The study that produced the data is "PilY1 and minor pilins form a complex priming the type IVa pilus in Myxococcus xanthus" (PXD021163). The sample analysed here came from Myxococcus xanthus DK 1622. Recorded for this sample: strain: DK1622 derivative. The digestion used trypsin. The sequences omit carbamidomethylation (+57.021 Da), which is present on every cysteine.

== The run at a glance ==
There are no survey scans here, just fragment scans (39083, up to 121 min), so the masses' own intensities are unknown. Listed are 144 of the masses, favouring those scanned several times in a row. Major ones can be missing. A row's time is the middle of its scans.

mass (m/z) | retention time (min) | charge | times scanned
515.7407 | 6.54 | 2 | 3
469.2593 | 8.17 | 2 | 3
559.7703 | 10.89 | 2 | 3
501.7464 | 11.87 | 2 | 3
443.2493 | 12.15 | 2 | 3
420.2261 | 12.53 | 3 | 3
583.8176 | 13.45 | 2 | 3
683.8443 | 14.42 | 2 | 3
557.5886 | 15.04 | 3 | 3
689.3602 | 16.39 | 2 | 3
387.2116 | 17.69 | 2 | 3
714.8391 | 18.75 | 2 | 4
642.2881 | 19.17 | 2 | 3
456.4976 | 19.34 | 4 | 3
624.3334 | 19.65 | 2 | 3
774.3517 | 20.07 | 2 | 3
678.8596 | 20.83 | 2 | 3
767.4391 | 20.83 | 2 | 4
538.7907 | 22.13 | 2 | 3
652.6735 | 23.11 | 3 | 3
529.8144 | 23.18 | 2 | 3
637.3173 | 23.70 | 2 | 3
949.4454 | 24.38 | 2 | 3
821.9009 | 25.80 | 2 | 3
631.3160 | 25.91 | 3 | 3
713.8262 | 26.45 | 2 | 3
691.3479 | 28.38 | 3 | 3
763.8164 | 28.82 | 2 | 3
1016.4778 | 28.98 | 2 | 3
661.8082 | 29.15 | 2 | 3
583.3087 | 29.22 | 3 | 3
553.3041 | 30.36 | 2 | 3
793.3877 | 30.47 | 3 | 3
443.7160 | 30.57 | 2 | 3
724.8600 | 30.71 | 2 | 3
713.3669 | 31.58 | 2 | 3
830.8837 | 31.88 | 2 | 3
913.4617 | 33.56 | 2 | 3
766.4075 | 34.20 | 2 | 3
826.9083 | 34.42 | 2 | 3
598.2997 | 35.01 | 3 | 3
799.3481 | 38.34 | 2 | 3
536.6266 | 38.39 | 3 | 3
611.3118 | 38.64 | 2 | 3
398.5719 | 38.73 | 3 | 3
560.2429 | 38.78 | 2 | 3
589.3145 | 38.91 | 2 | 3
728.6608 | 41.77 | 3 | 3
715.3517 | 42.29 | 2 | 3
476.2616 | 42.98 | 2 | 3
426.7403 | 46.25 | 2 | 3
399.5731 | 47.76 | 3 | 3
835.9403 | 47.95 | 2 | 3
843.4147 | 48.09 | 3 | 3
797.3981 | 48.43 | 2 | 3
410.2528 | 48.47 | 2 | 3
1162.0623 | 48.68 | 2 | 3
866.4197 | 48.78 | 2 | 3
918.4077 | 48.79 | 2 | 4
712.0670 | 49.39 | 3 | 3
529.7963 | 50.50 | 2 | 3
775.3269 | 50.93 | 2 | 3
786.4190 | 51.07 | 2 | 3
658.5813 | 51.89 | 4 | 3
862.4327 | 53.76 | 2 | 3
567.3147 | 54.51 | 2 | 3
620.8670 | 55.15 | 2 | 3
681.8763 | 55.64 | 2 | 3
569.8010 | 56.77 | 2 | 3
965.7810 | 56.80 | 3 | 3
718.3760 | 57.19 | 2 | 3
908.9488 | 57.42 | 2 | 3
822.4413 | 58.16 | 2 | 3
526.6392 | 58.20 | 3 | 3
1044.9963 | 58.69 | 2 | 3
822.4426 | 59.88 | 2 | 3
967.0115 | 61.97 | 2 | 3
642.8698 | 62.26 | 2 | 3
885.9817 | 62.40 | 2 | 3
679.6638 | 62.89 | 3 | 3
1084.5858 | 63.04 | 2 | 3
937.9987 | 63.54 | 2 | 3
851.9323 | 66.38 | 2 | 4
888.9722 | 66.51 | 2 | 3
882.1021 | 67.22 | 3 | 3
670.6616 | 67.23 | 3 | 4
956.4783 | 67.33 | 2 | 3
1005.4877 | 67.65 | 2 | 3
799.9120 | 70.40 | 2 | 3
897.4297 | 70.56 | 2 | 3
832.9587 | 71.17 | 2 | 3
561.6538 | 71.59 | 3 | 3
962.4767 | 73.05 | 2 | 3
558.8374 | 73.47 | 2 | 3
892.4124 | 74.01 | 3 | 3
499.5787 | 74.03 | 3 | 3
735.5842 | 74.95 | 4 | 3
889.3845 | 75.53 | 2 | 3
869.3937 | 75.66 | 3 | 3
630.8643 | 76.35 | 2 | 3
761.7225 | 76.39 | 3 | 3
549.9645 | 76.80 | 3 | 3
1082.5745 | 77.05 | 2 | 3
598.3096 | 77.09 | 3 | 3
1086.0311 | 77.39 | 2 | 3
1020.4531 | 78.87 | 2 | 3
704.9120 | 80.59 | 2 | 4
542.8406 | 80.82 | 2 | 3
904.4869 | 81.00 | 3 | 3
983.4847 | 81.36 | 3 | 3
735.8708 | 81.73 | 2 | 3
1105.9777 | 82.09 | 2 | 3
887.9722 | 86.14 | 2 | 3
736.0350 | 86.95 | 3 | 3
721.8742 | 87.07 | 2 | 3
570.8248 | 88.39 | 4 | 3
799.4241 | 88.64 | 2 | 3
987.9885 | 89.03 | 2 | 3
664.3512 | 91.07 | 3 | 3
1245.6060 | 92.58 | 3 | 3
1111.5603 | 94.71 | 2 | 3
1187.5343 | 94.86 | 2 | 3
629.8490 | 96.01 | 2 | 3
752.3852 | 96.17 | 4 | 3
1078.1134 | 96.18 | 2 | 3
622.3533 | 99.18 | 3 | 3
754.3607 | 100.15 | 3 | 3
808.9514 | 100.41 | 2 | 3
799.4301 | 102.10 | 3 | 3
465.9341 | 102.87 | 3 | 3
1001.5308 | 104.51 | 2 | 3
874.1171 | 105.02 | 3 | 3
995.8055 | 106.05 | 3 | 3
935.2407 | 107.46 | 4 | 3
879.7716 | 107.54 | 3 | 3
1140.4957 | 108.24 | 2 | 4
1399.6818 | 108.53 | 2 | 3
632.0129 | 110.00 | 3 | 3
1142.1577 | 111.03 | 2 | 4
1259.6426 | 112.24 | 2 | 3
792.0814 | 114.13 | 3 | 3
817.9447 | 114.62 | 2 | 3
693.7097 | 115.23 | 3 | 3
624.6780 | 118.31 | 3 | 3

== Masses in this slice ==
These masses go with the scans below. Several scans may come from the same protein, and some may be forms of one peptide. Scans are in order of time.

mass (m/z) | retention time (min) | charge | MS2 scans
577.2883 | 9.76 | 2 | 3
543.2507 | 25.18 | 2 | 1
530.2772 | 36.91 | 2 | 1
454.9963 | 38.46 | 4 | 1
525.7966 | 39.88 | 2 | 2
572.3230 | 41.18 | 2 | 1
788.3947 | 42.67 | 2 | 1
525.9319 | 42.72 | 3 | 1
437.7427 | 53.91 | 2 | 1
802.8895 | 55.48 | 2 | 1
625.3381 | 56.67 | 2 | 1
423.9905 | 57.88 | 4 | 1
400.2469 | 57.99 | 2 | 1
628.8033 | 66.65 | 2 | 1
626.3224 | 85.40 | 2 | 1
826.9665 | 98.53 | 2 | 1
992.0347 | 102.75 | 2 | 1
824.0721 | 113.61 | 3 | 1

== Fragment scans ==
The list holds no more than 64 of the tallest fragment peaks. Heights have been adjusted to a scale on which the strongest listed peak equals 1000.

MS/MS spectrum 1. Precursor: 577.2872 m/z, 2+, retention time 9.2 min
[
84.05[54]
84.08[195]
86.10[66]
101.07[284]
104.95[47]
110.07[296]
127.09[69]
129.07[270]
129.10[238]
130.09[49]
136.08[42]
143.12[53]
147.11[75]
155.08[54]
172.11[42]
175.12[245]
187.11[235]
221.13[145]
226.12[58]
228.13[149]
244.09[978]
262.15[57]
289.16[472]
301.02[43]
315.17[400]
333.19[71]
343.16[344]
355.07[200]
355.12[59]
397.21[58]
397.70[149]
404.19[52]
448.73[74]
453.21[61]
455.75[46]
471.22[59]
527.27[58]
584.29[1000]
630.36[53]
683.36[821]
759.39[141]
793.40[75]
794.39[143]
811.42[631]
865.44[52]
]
First choice: GADVQVGGHTGR
Reliability: firm
Assigned peaks:
[
84.05[54] (Q-NH3 immonium)
84.08[195] (none)
86.10[66] (none)
101.07[284] (a2)
104.95[47] (none)
110.07[296] (H immonium)
127.09[69] (none)
129.07[270] (b2)
129.10[238] (none)
130.09[49] (none)
136.08[42] (none)
143.12[53] (none)
147.11[75] (none)
155.08[54] (none)
172.11[42] (none)
175.12[245] (y1)
187.11[235] (none)
221.13[145] (none)
226.12[58] (none)
228.13[149] (VQ internal)
244.09[978] (b3)
262.15[57] (none)
289.16[472] (none)
301.02[43] (none)
315.17[400] (a4)
333.19[71] (y3)
343.16[344] (b4)
355.07[200] (none)
355.12[59] (none)
397.21[58] (y8-H2O^2)
397.70[149] (y8-NH3^2)
404.19[52] (none)
448.73[74] (none)
453.21[61] (b5-H2O)
455.75[46] (y9^2)
471.22[59] (b5)
527.27[58] (y5)
584.29[1000] (y6)
630.36[53] (none)
683.36[821] (y7)
759.39[141] (none)
793.40[75] (none)
794.39[143] (y8-NH3)
811.42[631] (y8)
865.44[52] (none)
]

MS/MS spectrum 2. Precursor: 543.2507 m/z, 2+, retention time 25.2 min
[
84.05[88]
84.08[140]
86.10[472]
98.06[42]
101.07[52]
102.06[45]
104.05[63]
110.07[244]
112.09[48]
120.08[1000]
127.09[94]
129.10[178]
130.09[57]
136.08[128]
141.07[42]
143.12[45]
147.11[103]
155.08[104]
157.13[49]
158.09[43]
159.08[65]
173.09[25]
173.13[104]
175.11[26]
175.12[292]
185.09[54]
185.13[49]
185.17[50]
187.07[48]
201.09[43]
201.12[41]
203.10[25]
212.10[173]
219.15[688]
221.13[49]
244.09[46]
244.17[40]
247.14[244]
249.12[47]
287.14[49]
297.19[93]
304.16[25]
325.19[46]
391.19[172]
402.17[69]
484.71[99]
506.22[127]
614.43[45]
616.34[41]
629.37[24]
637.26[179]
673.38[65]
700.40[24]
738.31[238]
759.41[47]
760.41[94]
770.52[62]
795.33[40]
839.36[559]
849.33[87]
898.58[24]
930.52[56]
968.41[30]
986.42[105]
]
First choice: VFTTMDSER
Reliability: firm
Assigned peaks:
[
84.05[88] (E-H2O immonium)
84.08[140] (none)
86.10[472] (none)
98.06[42] (none)
101.07[52] (none)
102.06[45] (E immonium)
104.05[63] (M immonium)
110.07[244] (none)
112.09[48] (R-NH3 immonium)
120.08[1000] (F immonium)
127.09[94] (none)
129.10[178] (none)
130.09[57] (none)
136.08[128] (none)
141.07[42] (none)
143.12[45] (none)
147.11[103] (none)
155.08[104] (none)
157.13[49] (none)
158.09[43] (y1-NH3)
159.08[65] (none)
173.09[25] (none)
173.13[104] (none)
175.11[26] (TT-CO internal)
175.12[292] (y1)
185.09[54] (TT-H2O internal)
185.13[49] (none)
185.17[50] (none)
187.07[48] (none)
201.09[43] (none)
201.12[41] (none)
203.10[25] (TT internal)
212.10[173] (none)
219.15[688] (a2)
221.13[49] (FT-CO internal)
244.09[46] (none)
244.17[40] (none)
247.14[244] (b2)
249.12[47] (FT internal)
287.14[49] (y2-NH3)
297.19[93] (none)
304.16[25] (y2)
325.19[46] (none)
391.19[172] (y3)
402.17[69] (none)
484.71[99] (y8-H2O^2)
506.22[127] (y4)
614.43[45] (none)
616.34[41] (none)
629.37[24] (none)
637.26[179] (y5)
673.38[65] (none)
700.40[24] (none)
738.31[238] (y6)
759.41[47] (none)
760.41[94] (none)
770.52[62] (none)
795.33[40] (none)
839.36[559] (y7)
849.33[87] (none)
898.58[24] (none)
930.52[56] (none)
968.41[30] (y8-H2O)
986.42[105] (y8)
]

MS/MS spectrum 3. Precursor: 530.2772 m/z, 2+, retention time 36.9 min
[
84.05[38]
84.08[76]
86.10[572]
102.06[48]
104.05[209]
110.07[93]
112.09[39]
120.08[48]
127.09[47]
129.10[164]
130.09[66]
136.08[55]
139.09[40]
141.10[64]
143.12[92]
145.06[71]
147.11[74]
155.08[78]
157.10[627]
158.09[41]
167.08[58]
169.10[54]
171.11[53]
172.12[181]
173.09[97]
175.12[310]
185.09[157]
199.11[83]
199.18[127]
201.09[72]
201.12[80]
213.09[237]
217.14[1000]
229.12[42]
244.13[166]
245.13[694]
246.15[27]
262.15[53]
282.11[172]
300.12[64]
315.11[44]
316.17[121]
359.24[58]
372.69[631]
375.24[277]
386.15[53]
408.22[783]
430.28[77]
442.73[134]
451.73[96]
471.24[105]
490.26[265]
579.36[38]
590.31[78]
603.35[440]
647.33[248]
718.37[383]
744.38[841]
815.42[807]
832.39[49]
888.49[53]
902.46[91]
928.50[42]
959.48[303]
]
First choice: MLAPGCAIAR
Reliability: firm
Assigned peaks:
[
84.05[38] (none)
84.08[76] (none)
86.10[572] (L/I immonium)
102.06[48] (none)
104.05[209] (M immonium)
110.07[93] (none)
112.09[39] (R-NH3 immonium)
120.08[48] (none)
127.09[47] (PG-CO internal)
129.10[164] (none)
130.09[66] (none)
136.08[55] (none)
139.09[40] (none)
141.10[64] (AP-CO internal)
143.12[92] (none)
145.06[71] (none)
147.11[74] (none)
155.08[78] (PG internal)
157.10[627] (none)
158.09[41] (y1-NH3)
167.08[58] (none)
169.10[54] (AP internal)
171.11[53] (none)
172.12[181] (none)
173.09[97] (none)
175.12[310] (y1)
185.09[157] (none)
199.11[83] (none)
199.18[127] (none)
201.09[72] (none)
201.12[80] (none)
213.09[237] (none)
217.14[1000] (a2)
229.12[42] (none)
244.13[166] (none)
245.13[694] (b2)
246.15[27] (y2)
262.15[53] (none)
282.11[172] (none)
300.12[64] (none)
315.11[44] (PGC internal)
316.17[121] (b3)
359.24[58] (y3)
372.69[631] (y7^2)
375.24[277] (none)
386.15[53] (APGC internal)
408.22[783] (y8^2)
430.28[77] (y4)
442.73[134] (none)
451.73[96] (none)
471.24[105] (none)
490.26[265] (none)
579.36[38] (none)
590.31[78] (y5)
603.35[440] (none)
647.33[248] (y6)
718.37[383] (none)
744.38[841] (y7)
815.42[807] (y8)
832.39[49] (none)
888.49[53] (none)
902.46[91] (none)
928.50[42] (y9)
959.48[303] (none)
]

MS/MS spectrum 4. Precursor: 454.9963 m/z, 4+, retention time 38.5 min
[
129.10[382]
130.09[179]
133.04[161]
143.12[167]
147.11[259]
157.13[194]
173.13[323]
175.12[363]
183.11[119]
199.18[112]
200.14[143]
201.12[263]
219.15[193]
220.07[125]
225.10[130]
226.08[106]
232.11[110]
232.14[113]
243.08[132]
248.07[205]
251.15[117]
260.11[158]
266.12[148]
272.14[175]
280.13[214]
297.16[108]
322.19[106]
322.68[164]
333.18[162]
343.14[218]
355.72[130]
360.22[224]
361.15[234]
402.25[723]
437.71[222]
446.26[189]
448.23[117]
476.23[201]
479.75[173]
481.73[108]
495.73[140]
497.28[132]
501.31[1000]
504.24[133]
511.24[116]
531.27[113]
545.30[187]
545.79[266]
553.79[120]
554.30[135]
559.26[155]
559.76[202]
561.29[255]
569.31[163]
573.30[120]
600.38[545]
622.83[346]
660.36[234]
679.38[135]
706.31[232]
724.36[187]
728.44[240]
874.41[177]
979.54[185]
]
First choice: VCSLLHQGGHQVVGLGR
Reliability: firm
Assigned peaks:
[
129.10[382] (none)
130.09[179] (none)
133.04[161] (C(cam) immonium)
143.12[167] (none)
147.11[259] (none)
157.13[194] (none)
173.13[323] (none)
175.12[363] (y1)
183.11[119] (none)
199.18[112] (none)
200.14[143] (none)
201.12[263] (none)
219.15[193] (none)
220.07[125] (none)
225.10[130] (none)
226.08[106] (none)
232.11[110] (a2)
232.14[113] (y2)
243.08[132] (none)
248.07[205] (none)
251.15[117] (none)
260.11[158] (b2)
266.12[148] (none)
272.14[175] (none)
280.13[214] (none)
297.16[108] (none)
322.19[106] (none)
322.68[164] (none)
333.18[162] (none)
343.14[218] (CSL-H2O internal)
355.72[130] (none)
360.22[224] (none)
361.15[234] (CSL internal)
402.25[723] (y4)
437.71[222] (none)
446.26[189] (none)
448.23[117] (b8^2)
476.23[201] (none)
479.75[173] (none)
481.73[108] (none)
495.73[140] (none)
497.28[132] (none)
501.31[1000] (y5)
504.24[133] (none)
511.24[116] (none)
531.27[113] (none)
545.30[187] (none)
545.79[266] (y11-NH3^2)
553.79[120] (none)
554.30[135] (y11^2)
559.26[155] (none)
559.76[202] (none)
561.29[255] (none)
569.31[163] (none)
573.30[120] (b5)
600.38[545] (y6)
622.83[346] (y12^2)
660.36[234] (none)
679.38[135] (y13^2)
706.31[232] (none)
724.36[187] (none)
728.44[240] (y7)
874.41[177] (none)
979.54[185] (y10)
]
Another precursor seems to contribute: RDGFTEVDLGEK, charge 3, m/z 455.89; its peaks: y1 at 147.11 | b2 at 272.14 | y3 at 333.18 | y4 at 446.26 | b4 at 476.23 | y5 at 561.29 | y6 at 660.36 | b6 at 706.31

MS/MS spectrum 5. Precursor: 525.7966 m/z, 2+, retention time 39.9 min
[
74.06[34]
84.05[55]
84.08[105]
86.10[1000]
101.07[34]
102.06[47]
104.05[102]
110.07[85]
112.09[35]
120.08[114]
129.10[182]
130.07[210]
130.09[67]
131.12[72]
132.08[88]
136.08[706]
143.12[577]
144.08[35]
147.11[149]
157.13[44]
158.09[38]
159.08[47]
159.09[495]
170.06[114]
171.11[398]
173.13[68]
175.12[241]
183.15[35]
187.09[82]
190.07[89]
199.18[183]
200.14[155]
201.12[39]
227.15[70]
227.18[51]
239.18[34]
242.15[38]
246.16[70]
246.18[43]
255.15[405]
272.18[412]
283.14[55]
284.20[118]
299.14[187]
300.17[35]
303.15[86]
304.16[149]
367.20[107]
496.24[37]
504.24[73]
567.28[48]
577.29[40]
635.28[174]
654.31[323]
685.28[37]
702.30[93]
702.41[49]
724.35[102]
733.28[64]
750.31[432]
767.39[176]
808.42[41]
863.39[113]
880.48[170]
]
First choice: AVLISAEGYK
Reliability: firm
Assigned peaks:
[
74.06[34] (none)
84.05[55] (E-H2O immonium)
84.08[105] (K-NH3 immonium)
86.10[1000] (L/I immonium)
101.07[34] (none)
102.06[47] (E immonium)
104.05[102] (none)
110.07[85] (none)
112.09[35] (none)
120.08[114] (none)
129.10[182] (y1-H2O)
130.07[210] (none)
130.09[67] (y1-NH3)
131.12[72] (none)
132.08[88] (none)
136.08[706] (Y immonium)
143.12[577] (a2)
144.08[35] (none)
147.11[149] (y1)
157.13[44] (none)
158.09[38] (none)
159.08[47] (SA internal)
159.09[495] (none)
170.06[114] (none)
171.11[398] (b2)
173.13[68] (IS-CO internal)
175.12[241] (none)
183.15[35] (none)
187.09[82] (none)
190.07[89] (none)
199.18[183] (LI-CO internal)
200.14[155] (none)
201.12[39] (IS internal)
227.15[70] (none)
227.18[51] (LI internal)
239.18[34] (none)
242.15[38] (none)
246.16[70] (none)
246.18[43] (none)
255.15[405] (none)
272.18[412] (none)
283.14[55] (none)
284.20[118] (b3)
299.14[187] (none)
300.17[35] (none)
303.15[86] (none)
304.16[149] (none)
367.20[107] (y3)
496.24[37] (y4)
504.24[73] (none)
567.28[48] (y5)
577.29[40] (none)
635.28[174] (none)
654.31[323] (y6)
685.28[37] (none)
702.30[93] (none)
702.41[49] (none)
724.35[102] (none)
733.28[64] (none)
750.31[432] (none)
767.39[176] (y7)
808.42[41] (none)
863.39[113] (none)
880.48[170] (y8)
]

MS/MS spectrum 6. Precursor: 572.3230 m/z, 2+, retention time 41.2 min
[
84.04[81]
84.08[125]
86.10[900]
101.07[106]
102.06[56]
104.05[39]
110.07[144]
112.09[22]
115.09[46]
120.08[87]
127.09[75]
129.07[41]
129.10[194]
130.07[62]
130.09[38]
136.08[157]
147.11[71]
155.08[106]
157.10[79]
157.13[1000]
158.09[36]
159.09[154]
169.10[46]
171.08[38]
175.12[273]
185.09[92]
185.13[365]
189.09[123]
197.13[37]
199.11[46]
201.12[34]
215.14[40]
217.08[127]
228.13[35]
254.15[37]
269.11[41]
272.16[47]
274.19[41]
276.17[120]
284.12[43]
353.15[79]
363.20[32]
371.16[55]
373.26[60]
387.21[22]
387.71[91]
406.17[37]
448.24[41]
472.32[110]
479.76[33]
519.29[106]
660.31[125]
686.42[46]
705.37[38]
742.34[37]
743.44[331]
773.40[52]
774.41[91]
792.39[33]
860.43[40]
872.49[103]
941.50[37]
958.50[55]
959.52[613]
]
First choice: AISEGDVVVVR
Reliability: firm
Assigned peaks:
[
84.04[81] (E-H2O immonium)
84.08[125] (none)
86.10[900] (L/I immonium)
101.07[106] (none)
102.06[56] (E immonium)
104.05[39] (none)
110.07[144] (none)
112.09[22] (R-NH3 immonium)
115.09[46] (none)
120.08[87] (none)
127.09[75] (none)
129.07[41] (none)
129.10[194] (none)
130.07[62] (none)
130.09[38] (none)
136.08[157] (none)
147.11[71] (none)
155.08[106] (none)
157.10[79] (none)
157.13[1000] (a2)
158.09[36] (y1-NH3)
159.09[154] (none)
169.10[46] (none)
171.08[38] (none)
175.12[273] (y1)
185.09[92] (none)
185.13[365] (b2)
189.09[123] (SE-CO internal)
197.13[37] (none)
199.11[46] (none)
201.12[34] (IS internal)
215.14[40] (none)
217.08[127] (SE internal)
228.13[35] (none)
254.15[37] (b3-H2O)
269.11[41] (none)
272.16[47] (b3)
274.19[41] (y2)
276.17[120] (none)
284.12[43] (none)
353.15[79] (none)
363.20[32] (none)
371.16[55] (none)
373.26[60] (y3)
387.21[22] (none)
387.71[91] (none)
406.17[37] (none)
448.24[41] (none)
472.32[110] (y4)
479.76[33] (none)
519.29[106] (none)
660.31[125] (none)
686.42[46] (y6)
705.37[38] (none)
742.34[37] (none)
743.44[331] (y7)
773.40[52] (none)
774.41[91] (none)
792.39[33] (none)
860.43[40] (none)
872.49[103] (y8)
941.50[37] (y9-H2O)
958.50[55] (none)
959.52[613] (y9)
]

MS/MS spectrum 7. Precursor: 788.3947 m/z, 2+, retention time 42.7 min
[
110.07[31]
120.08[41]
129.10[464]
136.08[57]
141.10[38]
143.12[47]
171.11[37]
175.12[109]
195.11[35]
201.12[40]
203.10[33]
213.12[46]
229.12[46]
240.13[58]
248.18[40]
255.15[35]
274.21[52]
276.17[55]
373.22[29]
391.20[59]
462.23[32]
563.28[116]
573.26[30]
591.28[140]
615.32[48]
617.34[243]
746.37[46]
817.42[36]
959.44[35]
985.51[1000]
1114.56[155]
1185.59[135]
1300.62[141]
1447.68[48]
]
First choice: KFDAEPAAEPFTPR
Reliability: firm
Assigned peaks:
[
110.07[31] (none)
120.08[41] (F immonium)
129.10[464] (none)
136.08[57] (none)
141.10[38] (none)
143.12[47] (none)
171.11[37] (none)
175.12[109] (y1)
195.11[35] (none)
201.12[40] (none)
203.10[33] (none)
213.12[46] (none)
229.12[46] (none)
240.13[58] (PAA internal)
248.18[40] (a2)
255.15[35] (y2-NH3)
274.21[52] (none)
276.17[55] (b2)
373.22[29] (y3)
391.20[59] (b3)
462.23[32] (b4)
563.28[116] (a5)
573.26[30] (b5-H2O)
591.28[140] (b5)
615.32[48] (none)
617.34[243] (y5)
746.37[46] (y6)
817.42[36] (y7)
959.44[35] (b9)
985.51[1000] (y9)
1114.56[155] (y10)
1185.59[135] (y11)
1300.62[141] (y12)
1447.68[48] (y13)
]

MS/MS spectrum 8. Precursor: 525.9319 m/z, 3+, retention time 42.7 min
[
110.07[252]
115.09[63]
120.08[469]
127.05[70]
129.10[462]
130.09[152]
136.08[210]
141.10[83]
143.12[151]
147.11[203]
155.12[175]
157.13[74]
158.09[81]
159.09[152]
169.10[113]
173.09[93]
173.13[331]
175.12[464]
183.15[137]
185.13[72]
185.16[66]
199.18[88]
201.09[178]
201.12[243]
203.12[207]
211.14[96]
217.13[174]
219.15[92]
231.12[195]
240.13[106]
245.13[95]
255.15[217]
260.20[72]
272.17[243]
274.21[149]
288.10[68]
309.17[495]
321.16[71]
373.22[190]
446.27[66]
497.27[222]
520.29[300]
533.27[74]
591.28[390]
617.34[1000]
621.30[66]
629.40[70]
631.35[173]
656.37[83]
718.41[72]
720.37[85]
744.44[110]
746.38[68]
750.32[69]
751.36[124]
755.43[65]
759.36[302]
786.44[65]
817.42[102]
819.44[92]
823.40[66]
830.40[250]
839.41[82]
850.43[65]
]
The same neutral mass as scan 7, in a different charge state and at about the same time. The peaks in common include scan 7's b5, y1, y3, y5, y6 and y7.
First choice: KFDAEPAAEPFTPR
Reliability: firm
Assigned peaks:
[
110.07[252] (none)
115.09[63] (none)
120.08[469] (F immonium)
127.05[70] (none)
129.10[462] (none)
130.09[152] (none)
136.08[210] (none)
141.10[83] (PA-CO internal)
143.12[151] (none)
147.11[203] (none)
155.12[175] (none)
157.13[74] (none)
158.09[81] (y1-NH3)
159.09[152] (none)
169.10[113] (PA internal)
173.09[93] (AE-CO internal)
173.13[331] (none)
175.12[464] (y1)
183.15[137] (none)
185.13[72] (none)
185.16[66] (none)
199.18[88] (none)
201.09[178] (AE internal)
201.12[243] (none)
203.12[207] (none)
211.14[96] (none)
217.13[174] (PF-CO internal)
219.15[92] (none)
231.12[195] (none)
240.13[106] (PAA internal)
245.13[95] (PF internal)
255.15[217] (y2-NH3)
260.20[72] (none)
272.17[243] (y2)
274.21[149] (none)
288.10[68] (none)
309.17[495] (y5^2)
321.16[71] (none)
373.22[190] (y3)
446.27[66] (none)
497.27[222] (none)
520.29[300] (y4)
533.27[74] (none)
591.28[390] (b5)
617.34[1000] (y5)
621.30[66] (none)
629.40[70] (none)
631.35[173] (none)
656.37[83] (none)
718.41[72] (none)
720.37[85] (none)
744.44[110] (none)
746.38[68] (y6)
750.32[69] (none)
751.36[124] (none)
755.43[65] (none)
759.36[302] (b7)
786.44[65] (none)
817.42[102] (y7)
819.44[92] (none)
823.40[66] (none)
830.40[250] (b8)
839.41[82] (none)
850.43[65] (none)
]

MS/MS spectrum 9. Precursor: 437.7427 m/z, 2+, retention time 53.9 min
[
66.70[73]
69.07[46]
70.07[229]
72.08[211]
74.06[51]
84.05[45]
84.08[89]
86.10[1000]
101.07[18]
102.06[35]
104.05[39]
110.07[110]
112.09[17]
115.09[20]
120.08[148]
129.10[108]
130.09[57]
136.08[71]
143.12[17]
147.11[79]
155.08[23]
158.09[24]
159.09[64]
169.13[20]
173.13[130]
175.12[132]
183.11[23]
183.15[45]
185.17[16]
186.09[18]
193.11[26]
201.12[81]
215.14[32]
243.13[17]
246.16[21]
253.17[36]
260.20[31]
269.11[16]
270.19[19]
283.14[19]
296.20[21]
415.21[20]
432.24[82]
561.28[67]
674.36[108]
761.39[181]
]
First choice: ISLEWAR
Reliability: firm
Assigned peaks:
[
66.70[73] (none)
69.07[46] (none)
70.07[229] (none)
72.08[211] (none)
74.06[51] (none)
84.05[45] (E-H2O immonium)
84.08[89] (none)
86.10[1000] (L/I immonium)
101.07[18] (none)
102.06[35] (E immonium)
104.05[39] (none)
110.07[110] (none)
112.09[17] (R-NH3 immonium)
115.09[20] (none)
120.08[148] (none)
129.10[108] (none)
130.09[57] (none)
136.08[71] (none)
143.12[17] (none)
147.11[79] (none)
155.08[23] (none)
158.09[24] (y1-NH3)
159.09[64] (W immonium)
169.13[20] (none)
173.13[130] (a2)
175.12[132] (y1)
183.11[23] (b2-H2O)
183.15[45] (none)
185.17[16] (none)
186.09[18] (none)
193.11[26] (none)
201.12[81] (b2)
215.14[32] (LE-CO internal)
243.13[17] (LE internal)
246.16[21] (y2)
253.17[36] (none)
260.20[31] (none)
269.11[16] (none)
270.19[19] (none)
283.14[19] (none)
296.20[21] (b3-H2O)
415.21[20] (y3-NH3)
432.24[82] (y3)
561.28[67] (y4)
674.36[108] (y5)
761.39[181] (y6)
]

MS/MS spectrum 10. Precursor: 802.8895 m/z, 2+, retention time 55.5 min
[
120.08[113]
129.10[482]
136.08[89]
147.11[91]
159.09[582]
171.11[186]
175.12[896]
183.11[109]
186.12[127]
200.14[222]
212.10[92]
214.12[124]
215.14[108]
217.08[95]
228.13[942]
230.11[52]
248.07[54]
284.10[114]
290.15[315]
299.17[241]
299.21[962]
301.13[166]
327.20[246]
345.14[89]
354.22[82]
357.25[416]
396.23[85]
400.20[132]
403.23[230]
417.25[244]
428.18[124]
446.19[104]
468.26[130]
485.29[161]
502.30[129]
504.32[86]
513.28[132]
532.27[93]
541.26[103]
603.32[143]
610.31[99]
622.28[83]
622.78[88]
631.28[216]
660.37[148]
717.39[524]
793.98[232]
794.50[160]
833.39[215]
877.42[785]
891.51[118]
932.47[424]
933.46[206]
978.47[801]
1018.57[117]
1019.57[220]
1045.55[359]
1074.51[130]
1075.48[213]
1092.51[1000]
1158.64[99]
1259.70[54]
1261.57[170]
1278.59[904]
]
First choice: LGGVWNTCGGTVIDR
Reliability: good
Assigned peaks:
[
120.08[113] (none)
129.10[482] (none)
136.08[89] (none)
147.11[91] (none)
159.09[582] (W immonium)
171.11[186] (b2)
175.12[896] (y1)
183.11[109] (none)
186.12[127] (none)
200.14[222] (a3)
212.10[92] (none)
214.12[124] (GGV internal)
215.14[108] (none)
217.08[95] (none)
228.13[942] (b3)
230.11[52] (none)
248.07[54] (none)
284.10[114] (none)
290.15[315] (y2)
299.17[241] (none)
299.21[962] (a4)
301.13[166] (WN internal)
327.20[246] (b4)
345.14[89] (none)
354.22[82] (none)
357.25[416] (none)
396.23[85] (none)
400.20[132] (VWN internal)
403.23[230] (y3)
417.25[244] (none)
428.18[124] (none)
446.19[104] (none)
468.26[130] (none)
485.29[161] (a5)
502.30[129] (y4)
504.32[86] (none)
513.28[132] (b5)
532.27[93] (none)
541.26[103] (none)
603.32[143] (none)
610.31[99] (none)
622.28[83] (none)
622.78[88] (none)
631.28[216] (y11-NH3^2)
660.37[148] (y6)
717.39[524] (y7)
793.98[232] (none)
794.50[160] (none)
833.39[215] (none)
877.42[785] (y8)
891.51[118] (none)
932.47[424] (none)
933.46[206] (none)
978.47[801] (y9)
1018.57[117] (none)
1019.57[220] (none)
1045.55[359] (none)
1074.51[130] (y10-H2O)
1075.48[213] (y10-NH3)
1092.51[1000] (y10)
1158.64[99] (none)
1259.70[54] (none)
1261.57[170] (y11-NH3)
1278.59[904] (y11)
]

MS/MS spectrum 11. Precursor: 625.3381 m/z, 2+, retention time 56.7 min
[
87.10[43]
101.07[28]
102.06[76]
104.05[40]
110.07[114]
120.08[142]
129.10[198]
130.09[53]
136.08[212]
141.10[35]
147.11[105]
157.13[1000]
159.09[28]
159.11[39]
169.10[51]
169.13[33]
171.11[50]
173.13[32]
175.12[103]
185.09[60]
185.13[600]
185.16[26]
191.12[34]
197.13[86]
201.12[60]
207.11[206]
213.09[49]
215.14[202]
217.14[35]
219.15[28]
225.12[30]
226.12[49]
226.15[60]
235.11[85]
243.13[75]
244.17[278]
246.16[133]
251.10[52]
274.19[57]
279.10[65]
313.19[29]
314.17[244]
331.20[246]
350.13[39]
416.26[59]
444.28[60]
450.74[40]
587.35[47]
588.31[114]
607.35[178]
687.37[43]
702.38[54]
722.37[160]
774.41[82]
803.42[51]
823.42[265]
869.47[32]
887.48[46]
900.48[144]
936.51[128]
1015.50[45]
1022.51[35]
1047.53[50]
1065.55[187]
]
First choice: unassigned
A peptide near this m/z would explain some peaks: AYDPTDLIDAR, charge 2, m/z 625.30; its peaks: y1 at 175.12 | b2 at 235.11 | y2 at 246.16 | b3 at 350.13 | y5 at 587.35 | y6 at 702.38 | y7 at 803.42 | y8 at 900.48 | y9 at 1015.50

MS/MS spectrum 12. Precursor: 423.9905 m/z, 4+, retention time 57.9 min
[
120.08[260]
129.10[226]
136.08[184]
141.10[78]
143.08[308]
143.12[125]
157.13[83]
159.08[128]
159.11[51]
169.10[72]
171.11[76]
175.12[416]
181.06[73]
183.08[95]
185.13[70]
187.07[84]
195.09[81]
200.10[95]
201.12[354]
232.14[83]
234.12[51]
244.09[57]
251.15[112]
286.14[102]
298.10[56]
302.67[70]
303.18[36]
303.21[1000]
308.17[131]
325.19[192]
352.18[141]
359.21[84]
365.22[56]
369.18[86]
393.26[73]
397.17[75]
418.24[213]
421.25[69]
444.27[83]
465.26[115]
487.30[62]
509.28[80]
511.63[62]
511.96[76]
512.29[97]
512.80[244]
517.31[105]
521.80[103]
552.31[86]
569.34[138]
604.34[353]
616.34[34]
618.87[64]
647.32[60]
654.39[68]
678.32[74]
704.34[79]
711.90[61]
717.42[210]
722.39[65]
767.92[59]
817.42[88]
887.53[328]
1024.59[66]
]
First choice: AAQDAVLHGLLSVDKR
Reliability: firm
Assigned peaks:
[
120.08[260] (none)
129.10[226] (none)
136.08[184] (none)
141.10[78] (none)
143.08[308] (b2)
143.12[125] (AV-CO internal)
157.13[83] (none)
159.08[128] (DA-CO internal)
159.11[51] (none)
169.10[72] (none)
171.11[76] (AV internal)
175.12[416] (y1)
181.06[73] (none)
183.08[95] (none)
185.13[70] (none)
187.07[84] (DA internal)
195.09[81] (HG internal)
200.10[95] (AQ internal)
201.12[354] (LS internal)
232.14[83] (none)
234.12[51] (none)
244.09[57] (QD internal)
251.15[112] (LH internal)
286.14[102] (DAV internal)
298.10[56] (none)
302.67[70] (y5^2)
303.18[36] (none)
303.21[1000] (y2)
308.17[131] (LHG internal)
325.19[192] (none)
352.18[141] (none)
359.21[84] (none)
365.22[56] (none)
369.18[86] (none)
393.26[73] (none)
397.17[75] (none)
418.24[213] (y3)
421.25[69] (AVLH internal)
444.27[83] (y8^2)
465.26[115] (none)
487.30[62] (none)
509.28[80] (none)
511.63[62] (none)
511.96[76] (none)
512.29[97] (none)
512.80[244] (y9^2)
517.31[105] (y4)
521.80[103] (none)
552.31[86] (none)
569.34[138] (y10^2)
604.34[353] (y5)
616.34[34] (none)
618.87[64] (y11^2)
647.32[60] (none)
654.39[68] (y12^2)
678.32[74] (none)
704.34[79] (none)
711.90[61] (y13^2)
717.42[210] (y6)
722.39[65] (none)
767.92[59] (none)
817.42[88] (none)
887.53[328] (y8)
1024.59[66] (y9)
]

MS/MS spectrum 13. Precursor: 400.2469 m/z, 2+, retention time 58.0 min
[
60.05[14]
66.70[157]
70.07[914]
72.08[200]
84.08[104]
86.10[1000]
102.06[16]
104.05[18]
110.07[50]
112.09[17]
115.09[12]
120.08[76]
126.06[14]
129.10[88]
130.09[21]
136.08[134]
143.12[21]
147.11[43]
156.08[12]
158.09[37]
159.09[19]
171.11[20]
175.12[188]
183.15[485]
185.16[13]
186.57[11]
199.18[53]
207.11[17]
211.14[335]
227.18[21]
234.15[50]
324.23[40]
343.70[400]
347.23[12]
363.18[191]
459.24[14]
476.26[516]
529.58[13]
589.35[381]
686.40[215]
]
First choice: LPLLGMR
Reliability: firm
Assigned peaks:
[
60.05[14] (none)
66.70[157] (none)
70.07[914] (P immonium)
72.08[200] (none)
84.08[104] (none)
86.10[1000] (L/I immonium)
102.06[16] (none)
104.05[18] (M immonium)
110.07[50] (none)
112.09[17] (R-NH3 immonium)
115.09[12] (none)
120.08[76] (none)
126.06[14] (none)
129.10[88] (none)
130.09[21] (none)
136.08[134] (none)
143.12[21] (LG-CO internal)
147.11[43] (none)
156.08[12] (none)
158.09[37] (y1-NH3)
159.09[19] (none)
171.11[20] (LG internal)
175.12[188] (y1)
183.15[485] (a2)
185.16[13] (none)
186.57[11] (none)
199.18[53] (LL-CO internal)
207.11[17] (none)
211.14[335] (b2)
227.18[21] (LL internal)
234.15[50] (none)
324.23[40] (b3)
343.70[400] (y6^2)
347.23[12] (none)
363.18[191] (y3)
459.24[14] (y4-NH3)
476.26[516] (y4)
529.58[13] (none)
589.35[381] (y5)
686.40[215] (y6)
]

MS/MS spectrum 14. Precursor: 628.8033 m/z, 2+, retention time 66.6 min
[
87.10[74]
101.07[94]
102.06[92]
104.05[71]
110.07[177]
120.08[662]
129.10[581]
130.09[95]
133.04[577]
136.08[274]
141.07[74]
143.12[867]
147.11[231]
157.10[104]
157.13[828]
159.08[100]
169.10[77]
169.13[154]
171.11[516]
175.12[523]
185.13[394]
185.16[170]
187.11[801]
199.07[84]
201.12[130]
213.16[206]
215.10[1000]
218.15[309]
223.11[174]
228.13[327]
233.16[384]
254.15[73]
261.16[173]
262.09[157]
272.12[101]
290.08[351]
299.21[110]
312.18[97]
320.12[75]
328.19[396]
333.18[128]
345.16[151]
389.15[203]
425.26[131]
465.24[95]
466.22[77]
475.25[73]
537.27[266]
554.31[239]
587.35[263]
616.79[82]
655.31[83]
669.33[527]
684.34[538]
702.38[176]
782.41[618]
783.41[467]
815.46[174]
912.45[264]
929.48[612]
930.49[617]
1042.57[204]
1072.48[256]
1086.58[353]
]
First choice: ALCEVFGFDAK
Reliability: firm
Assigned peaks:
[
87.10[74] (none)
101.07[94] (none)
102.06[92] (E immonium)
104.05[71] (none)
110.07[177] (none)
120.08[662] (F immonium)
129.10[581] (y1-H2O)
130.09[95] (y1-NH3)
133.04[577] (C(cam) immonium)
136.08[274] (none)
141.07[74] (none)
143.12[867] (none)
147.11[231] (y1)
157.10[104] (none)
157.13[828] (a2)
159.08[100] (none)
169.10[77] (none)
169.13[154] (none)
171.11[516] (none)
175.12[523] (none)
185.13[394] (b2)
185.16[170] (none)
187.11[801] (none)
199.07[84] (none)
201.12[130] (y2-NH3)
213.16[206] (none)
215.10[1000] (none)
218.15[309] (y2)
223.11[174] (none)
228.13[327] (none)
233.16[384] (none)
254.15[73] (none)
261.16[173] (none)
262.09[157] (none)
272.12[101] (none)
290.08[351] (none)
299.21[110] (none)
312.18[97] (none)
320.12[75] (GFD internal)
328.19[396] (none)
333.18[128] (y3)
345.16[151] (b3)
389.15[203] (CEV internal)
425.26[131] (none)
465.24[95] (none)
466.22[77] (none)
475.25[73] (none)
537.27[266] (y5)
554.31[239] (none)
587.35[263] (none)
616.79[82] (none)
655.31[83] (none)
669.33[527] (none)
684.34[538] (y6)
702.38[176] (none)
782.41[618] (none)
783.41[467] (y7)
815.46[174] (none)
912.45[264] (y8)
929.48[612] (none)
930.49[617] (none)
1042.57[204] (none)
1072.48[256] (y9)
1086.58[353] (none)
]
Another precursor seems to contribute: AVGVDLDGELLR, charge 2, m/z 628.85; its peaks: b2 at 171.11 | y1 at 175.12 | b3 at 228.13 | y5 at 587.35 | y6 at 702.38 | y7 at 815.46 | y8 at 930.49 | y10 at 1086.58

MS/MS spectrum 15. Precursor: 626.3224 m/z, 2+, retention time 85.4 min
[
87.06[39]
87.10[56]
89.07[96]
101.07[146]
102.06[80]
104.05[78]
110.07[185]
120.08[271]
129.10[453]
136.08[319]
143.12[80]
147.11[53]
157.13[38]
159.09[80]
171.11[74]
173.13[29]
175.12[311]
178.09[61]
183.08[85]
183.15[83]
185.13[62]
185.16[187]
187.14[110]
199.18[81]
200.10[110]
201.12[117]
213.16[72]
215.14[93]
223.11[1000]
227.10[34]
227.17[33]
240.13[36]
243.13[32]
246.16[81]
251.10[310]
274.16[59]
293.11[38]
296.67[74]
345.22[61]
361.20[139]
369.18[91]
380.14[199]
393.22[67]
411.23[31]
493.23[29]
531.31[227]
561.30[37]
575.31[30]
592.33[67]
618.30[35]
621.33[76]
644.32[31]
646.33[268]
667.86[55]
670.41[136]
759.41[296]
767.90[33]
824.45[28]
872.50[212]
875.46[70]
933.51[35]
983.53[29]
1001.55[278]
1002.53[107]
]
First choice: SYELLDWVAR
Reliability: firm
Assigned peaks:
[
87.06[39] (none)
87.10[56] (none)
89.07[96] (none)
101.07[146] (none)
102.06[80] (E immonium)
104.05[78] (none)
110.07[185] (none)
120.08[271] (none)
129.10[453] (none)
136.08[319] (Y immonium)
143.12[80] (VA-CO internal)
147.11[53] (none)
157.13[38] (none)
159.09[80] (W immonium)
171.11[74] (VA internal)
173.13[29] (none)
175.12[311] (y1)
178.09[61] (none)
183.08[85] (none)
183.15[83] (none)
185.13[62] (none)
185.16[187] (none)
187.14[110] (none)
199.18[81] (LL-CO internal)
200.10[110] (none)
201.12[117] (none)
213.16[72] (none)
215.14[93] (EL-CO internal)
223.11[1000] (a2)
227.10[34] (none)
227.17[33] (LL internal)
240.13[36] (none)
243.13[32] (EL internal)
246.16[81] (y2)
251.10[310] (b2)
274.16[59] (none)
293.11[38] (YE internal)
296.67[74] (none)
345.22[61] (y3)
361.20[139] (none)
369.18[91] (none)
380.14[199] (b3)
393.22[67] (none)
411.23[31] (none)
493.23[29] (b4)
531.31[227] (y4)
561.30[37] (none)
575.31[30] (none)
592.33[67] (none)
618.30[35] (none)
621.33[76] (none)
644.32[31] (none)
646.33[268] (y5)
667.86[55] (none)
670.41[136] (none)
759.41[296] (y6)
767.90[33] (none)
824.45[28] (none)
872.50[212] (y7)
875.46[70] (none)
933.51[35] (none)
983.53[29] (y8-H2O)
1001.55[278] (y8)
1002.53[107] (none)
]

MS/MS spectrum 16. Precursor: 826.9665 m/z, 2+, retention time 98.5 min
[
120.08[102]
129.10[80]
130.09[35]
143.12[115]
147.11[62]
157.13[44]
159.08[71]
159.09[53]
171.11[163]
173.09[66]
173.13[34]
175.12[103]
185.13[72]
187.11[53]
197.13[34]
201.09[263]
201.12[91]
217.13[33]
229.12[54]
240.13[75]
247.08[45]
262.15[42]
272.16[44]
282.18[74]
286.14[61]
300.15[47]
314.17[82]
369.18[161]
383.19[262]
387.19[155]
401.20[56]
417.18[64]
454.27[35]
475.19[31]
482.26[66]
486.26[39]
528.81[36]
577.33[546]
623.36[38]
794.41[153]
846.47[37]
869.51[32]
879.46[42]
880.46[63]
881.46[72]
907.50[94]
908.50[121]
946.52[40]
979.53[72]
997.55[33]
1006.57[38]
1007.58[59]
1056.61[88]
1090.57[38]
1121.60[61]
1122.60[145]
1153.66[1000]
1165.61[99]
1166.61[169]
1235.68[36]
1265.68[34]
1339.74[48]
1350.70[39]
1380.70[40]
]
First choice: AELSVPPLALAESLSR
Reliability: firm
Assigned peaks:
[
120.08[102] (none)
129.10[80] (none)
130.09[35] (none)
143.12[115] (none)
147.11[62] (none)
157.13[44] (LA-CO internal)
159.08[71] (none)
159.09[53] (none)
171.11[163] (none)
173.09[66] (a2)
173.13[34] (LS-CO internal)
175.12[103] (y1)
185.13[72] (LA internal)
187.11[53] (SV internal)
197.13[34] (VP internal)
201.09[263] (b2)
201.12[91] (LS internal)
217.13[33] (none)
229.12[54] (none)
240.13[75] (none)
247.08[45] (none)
262.15[42] (y2)
272.16[44] (none)
282.18[74] (PLA internal)
286.14[61] (none)
300.15[47] (none)
314.17[82] (b3)
369.18[161] (none)
383.19[262] (b4-H2O)
387.19[155] (none)
401.20[56] (b4)
417.18[64] (none)
454.27[35] (none)
475.19[31] (none)
482.26[66] (b5-H2O)
486.26[39] (none)
528.81[36] (y10^2)
577.33[546] (y11^2)
623.36[38] (none)
794.41[153] (none)
846.47[37] (y8)
869.51[32] (none)
879.46[42] (none)
880.46[63] (none)
881.46[72] (none)
907.50[94] (none)
908.50[121] (none)
946.52[40] (none)
979.53[72] (none)
997.55[33] (none)
1006.57[38] (none)
1007.58[59] (none)
1056.61[88] (y10)
1090.57[38] (none)
1121.60[61] (none)
1122.60[145] (none)
1153.66[1000] (y11)
1165.61[99] (none)
1166.61[169] (none)
1235.68[36] (none)
1265.68[34] (none)
1339.74[48] (none)
1350.70[39] (none)
1380.70[40] (none)
]

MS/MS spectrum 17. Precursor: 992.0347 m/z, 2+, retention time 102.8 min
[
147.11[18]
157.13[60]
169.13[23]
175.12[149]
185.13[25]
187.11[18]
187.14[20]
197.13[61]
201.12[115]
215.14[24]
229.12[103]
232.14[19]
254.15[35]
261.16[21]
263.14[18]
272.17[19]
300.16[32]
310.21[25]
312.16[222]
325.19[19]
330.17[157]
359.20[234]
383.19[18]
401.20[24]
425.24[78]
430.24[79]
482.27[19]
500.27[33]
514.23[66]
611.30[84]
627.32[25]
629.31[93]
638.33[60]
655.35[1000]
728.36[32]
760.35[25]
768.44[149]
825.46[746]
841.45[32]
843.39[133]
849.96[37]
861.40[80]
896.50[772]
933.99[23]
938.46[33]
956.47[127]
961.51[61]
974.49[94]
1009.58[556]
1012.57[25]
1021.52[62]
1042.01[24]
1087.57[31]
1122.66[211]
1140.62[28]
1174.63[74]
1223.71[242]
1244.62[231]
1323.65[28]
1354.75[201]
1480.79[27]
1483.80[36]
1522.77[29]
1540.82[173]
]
First choice: DLTLGEMTLIAGLPQAPSR
Reliability: firm
Assigned peaks:
[
147.11[18] (none)
157.13[60] (IA-CO internal)
169.13[23] (none)
175.12[149] (y1)
185.13[25] (IA internal)
187.11[18] (none)
187.14[20] (LT-CO internal)
197.13[61] (LT-H2O internal)
201.12[115] (a2)
215.14[24] (LT internal)
229.12[103] (b2)
232.14[19] (none)
254.15[35] (none)
261.16[21] (none)
263.14[18] (none)
272.17[19] (none)
300.16[32] (LGE internal)
310.21[25] (none)
312.16[222] (b3-H2O)
325.19[19] (none)
330.17[157] (b3)
359.20[234] (y3)
383.19[18] (none)
401.20[24] (TLGE internal)
425.24[78] (b4-H2O)
430.24[79] (y4)
482.27[19] (b5-H2O)
500.27[33] (b5)
514.23[66] (none)
611.30[84] (b6-H2O)
627.32[25] (none)
629.31[93] (b6)
638.33[60] (y6-NH3)
655.35[1000] (y6)
728.36[32] (none)
760.35[25] (b7)
768.44[149] (y7)
825.46[746] (y8)
841.45[32] (none)
843.39[133] (b8-H2O)
849.96[37] (none)
861.40[80] (b8)
896.50[772] (y9)
933.99[23] (none)
938.46[33] (none)
956.47[127] (b9-H2O)
961.51[61] (none)
974.49[94] (b9)
1009.58[556] (y10)
1012.57[25] (none)
1021.52[62] (none)
1042.01[24] (none)
1087.57[31] (b10)
1122.66[211] (y11)
1140.62[28] (none)
1174.63[74] (none)
1223.71[242] (y12)
1244.62[231] (none)
1323.65[28] (none)
1354.75[201] (y13)
1480.79[27] (none)
1483.80[36] (y14)
1522.77[29] (none)
1540.82[173] (y15)
]

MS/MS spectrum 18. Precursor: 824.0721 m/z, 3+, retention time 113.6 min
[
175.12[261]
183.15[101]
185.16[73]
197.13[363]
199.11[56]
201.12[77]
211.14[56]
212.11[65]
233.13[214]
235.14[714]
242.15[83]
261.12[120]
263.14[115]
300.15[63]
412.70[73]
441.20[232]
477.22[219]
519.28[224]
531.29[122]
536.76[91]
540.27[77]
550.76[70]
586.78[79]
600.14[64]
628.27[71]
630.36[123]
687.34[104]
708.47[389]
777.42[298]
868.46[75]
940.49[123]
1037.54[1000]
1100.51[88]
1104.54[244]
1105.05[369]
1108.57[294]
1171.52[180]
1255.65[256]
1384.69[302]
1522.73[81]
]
First choice: VYPVEDVFHEFAPYFVEQVR
Reliability: firm
Assigned peaks:
[
175.12[261] (y1)
183.15[101] (none)
185.16[73] (none)
197.13[363] (PV internal)
199.11[56] (none)
201.12[77] (none)
211.14[56] (none)
212.11[65] (none)
233.13[214] (YP-CO internal)
235.14[714] (a2)
242.15[83] (none)
261.12[120] (YP internal)
263.14[115] (b2)
300.15[63] (none)
412.70[73] (none)
441.20[232] (PVED internal)
477.22[219] (none)
519.28[224] (y8^2)
531.29[122] (y4)
536.76[91] (none)
540.27[77] (PVEDV internal)
550.76[70] (none)
586.78[79] (none)
600.14[64] (none)
628.27[71] (none)
630.36[123] (y5)
687.34[104] (PVEDVF internal)
708.47[389] (none)
777.42[298] (y6)
868.46[75] (none)
940.49[123] (y7)
1037.54[1000] (y8)
1100.51[88] (none)
1104.54[244] (y18^2)
1105.05[369] (y18^2 iso1)
1108.57[294] (y9)
1171.52[180] (none)
1255.65[256] (y10)
1384.69[302] (y11)
1522.73[81] (none)
]

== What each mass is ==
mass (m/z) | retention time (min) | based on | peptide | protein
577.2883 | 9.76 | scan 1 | GADVQVGGHTGR | Penicillin-binding protein 1A (Q1CZX5)
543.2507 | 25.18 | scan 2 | VFTTMDSER | Penicillin-binding protein 1A (Q1CZX5)
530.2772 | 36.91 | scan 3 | MLAPGCAIAR | dTDP-4-dehydrorhamnose reductase (Q1D3J3)
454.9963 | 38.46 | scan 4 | VCSLLHQGGHQVVGLGR | dTDP-4-dehydrorhamnose reductase (Q1D3J3)
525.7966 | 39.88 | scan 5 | AVLISAEGYK | Penicillin-binding protein 1A (Q1CZX5)
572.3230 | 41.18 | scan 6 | AISEGDVVVVR | Penicillin-binding protein 1A (Q1CZX5)
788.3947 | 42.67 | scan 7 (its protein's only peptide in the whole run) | KFDAEPAAEPFTPR | Bacillithiol biosynthesis deacetylase BshB1 (Q1CZ48) (rests on one peptide)
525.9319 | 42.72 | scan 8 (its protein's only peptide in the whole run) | KFDAEPAAEPFTPR | Bacillithiol biosynthesis deacetylase BshB1 (Q1CZ48) (rests on one peptide)
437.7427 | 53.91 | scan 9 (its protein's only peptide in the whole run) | ISLEWAR | bglA (rests on one peptide)
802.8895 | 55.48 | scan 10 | LGGVWNTCGGTVIDR | dTDP-4-dehydrorhamnose reductase (Q1D3J3)
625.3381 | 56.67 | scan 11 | not assigned | -
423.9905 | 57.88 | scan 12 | AAQDAVLHGLLSVDKR | Penicillin-binding protein 1A (Q1CZX5)
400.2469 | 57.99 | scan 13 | LPLLGMR | Penicillin-binding protein 1A (Q1CZX5)
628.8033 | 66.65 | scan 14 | ALCEVFGFDAK | dTDP-4-dehydrorhamnose reductase (Q1D3J3)
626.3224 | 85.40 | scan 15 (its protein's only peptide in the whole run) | SYELLDWVAR | OmpA domain protein (Q1D313) (rests on one peptide)
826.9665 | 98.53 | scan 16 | AELSVPPLALAESLSR | dTDP-4-dehydrorhamnose reductase (Q1D3J3)
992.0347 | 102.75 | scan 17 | DLTLGEMTLIAGLPQAPSR | Penicillin-binding protein 1A (Q1CZX5)
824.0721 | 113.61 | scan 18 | VYPVEDVFHEFAPYFVEQVR | Penicillin-binding protein 1A (Q1CZX5)

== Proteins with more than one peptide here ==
- Scans 1, 2, 5, 6, 12, 13, 17 and 18: 8 peptides of Penicillin-binding protein 1A (MXAN_5911, Q1CZX5). These scans cover residues 144-153, 213-231, 273-292, 311-319, 322-337, 388-406 and 428-438 of its 843 residues.
- Scans 3, 4, 10, 14 and 16: 5 peptides of dTDP-4-dehydrorhamnose reductase (MXAN_4612, Q1D3J3). These scans cover residues 16-32, 148-157, 215-229, 235-245 and 274-289 of its 300 residues.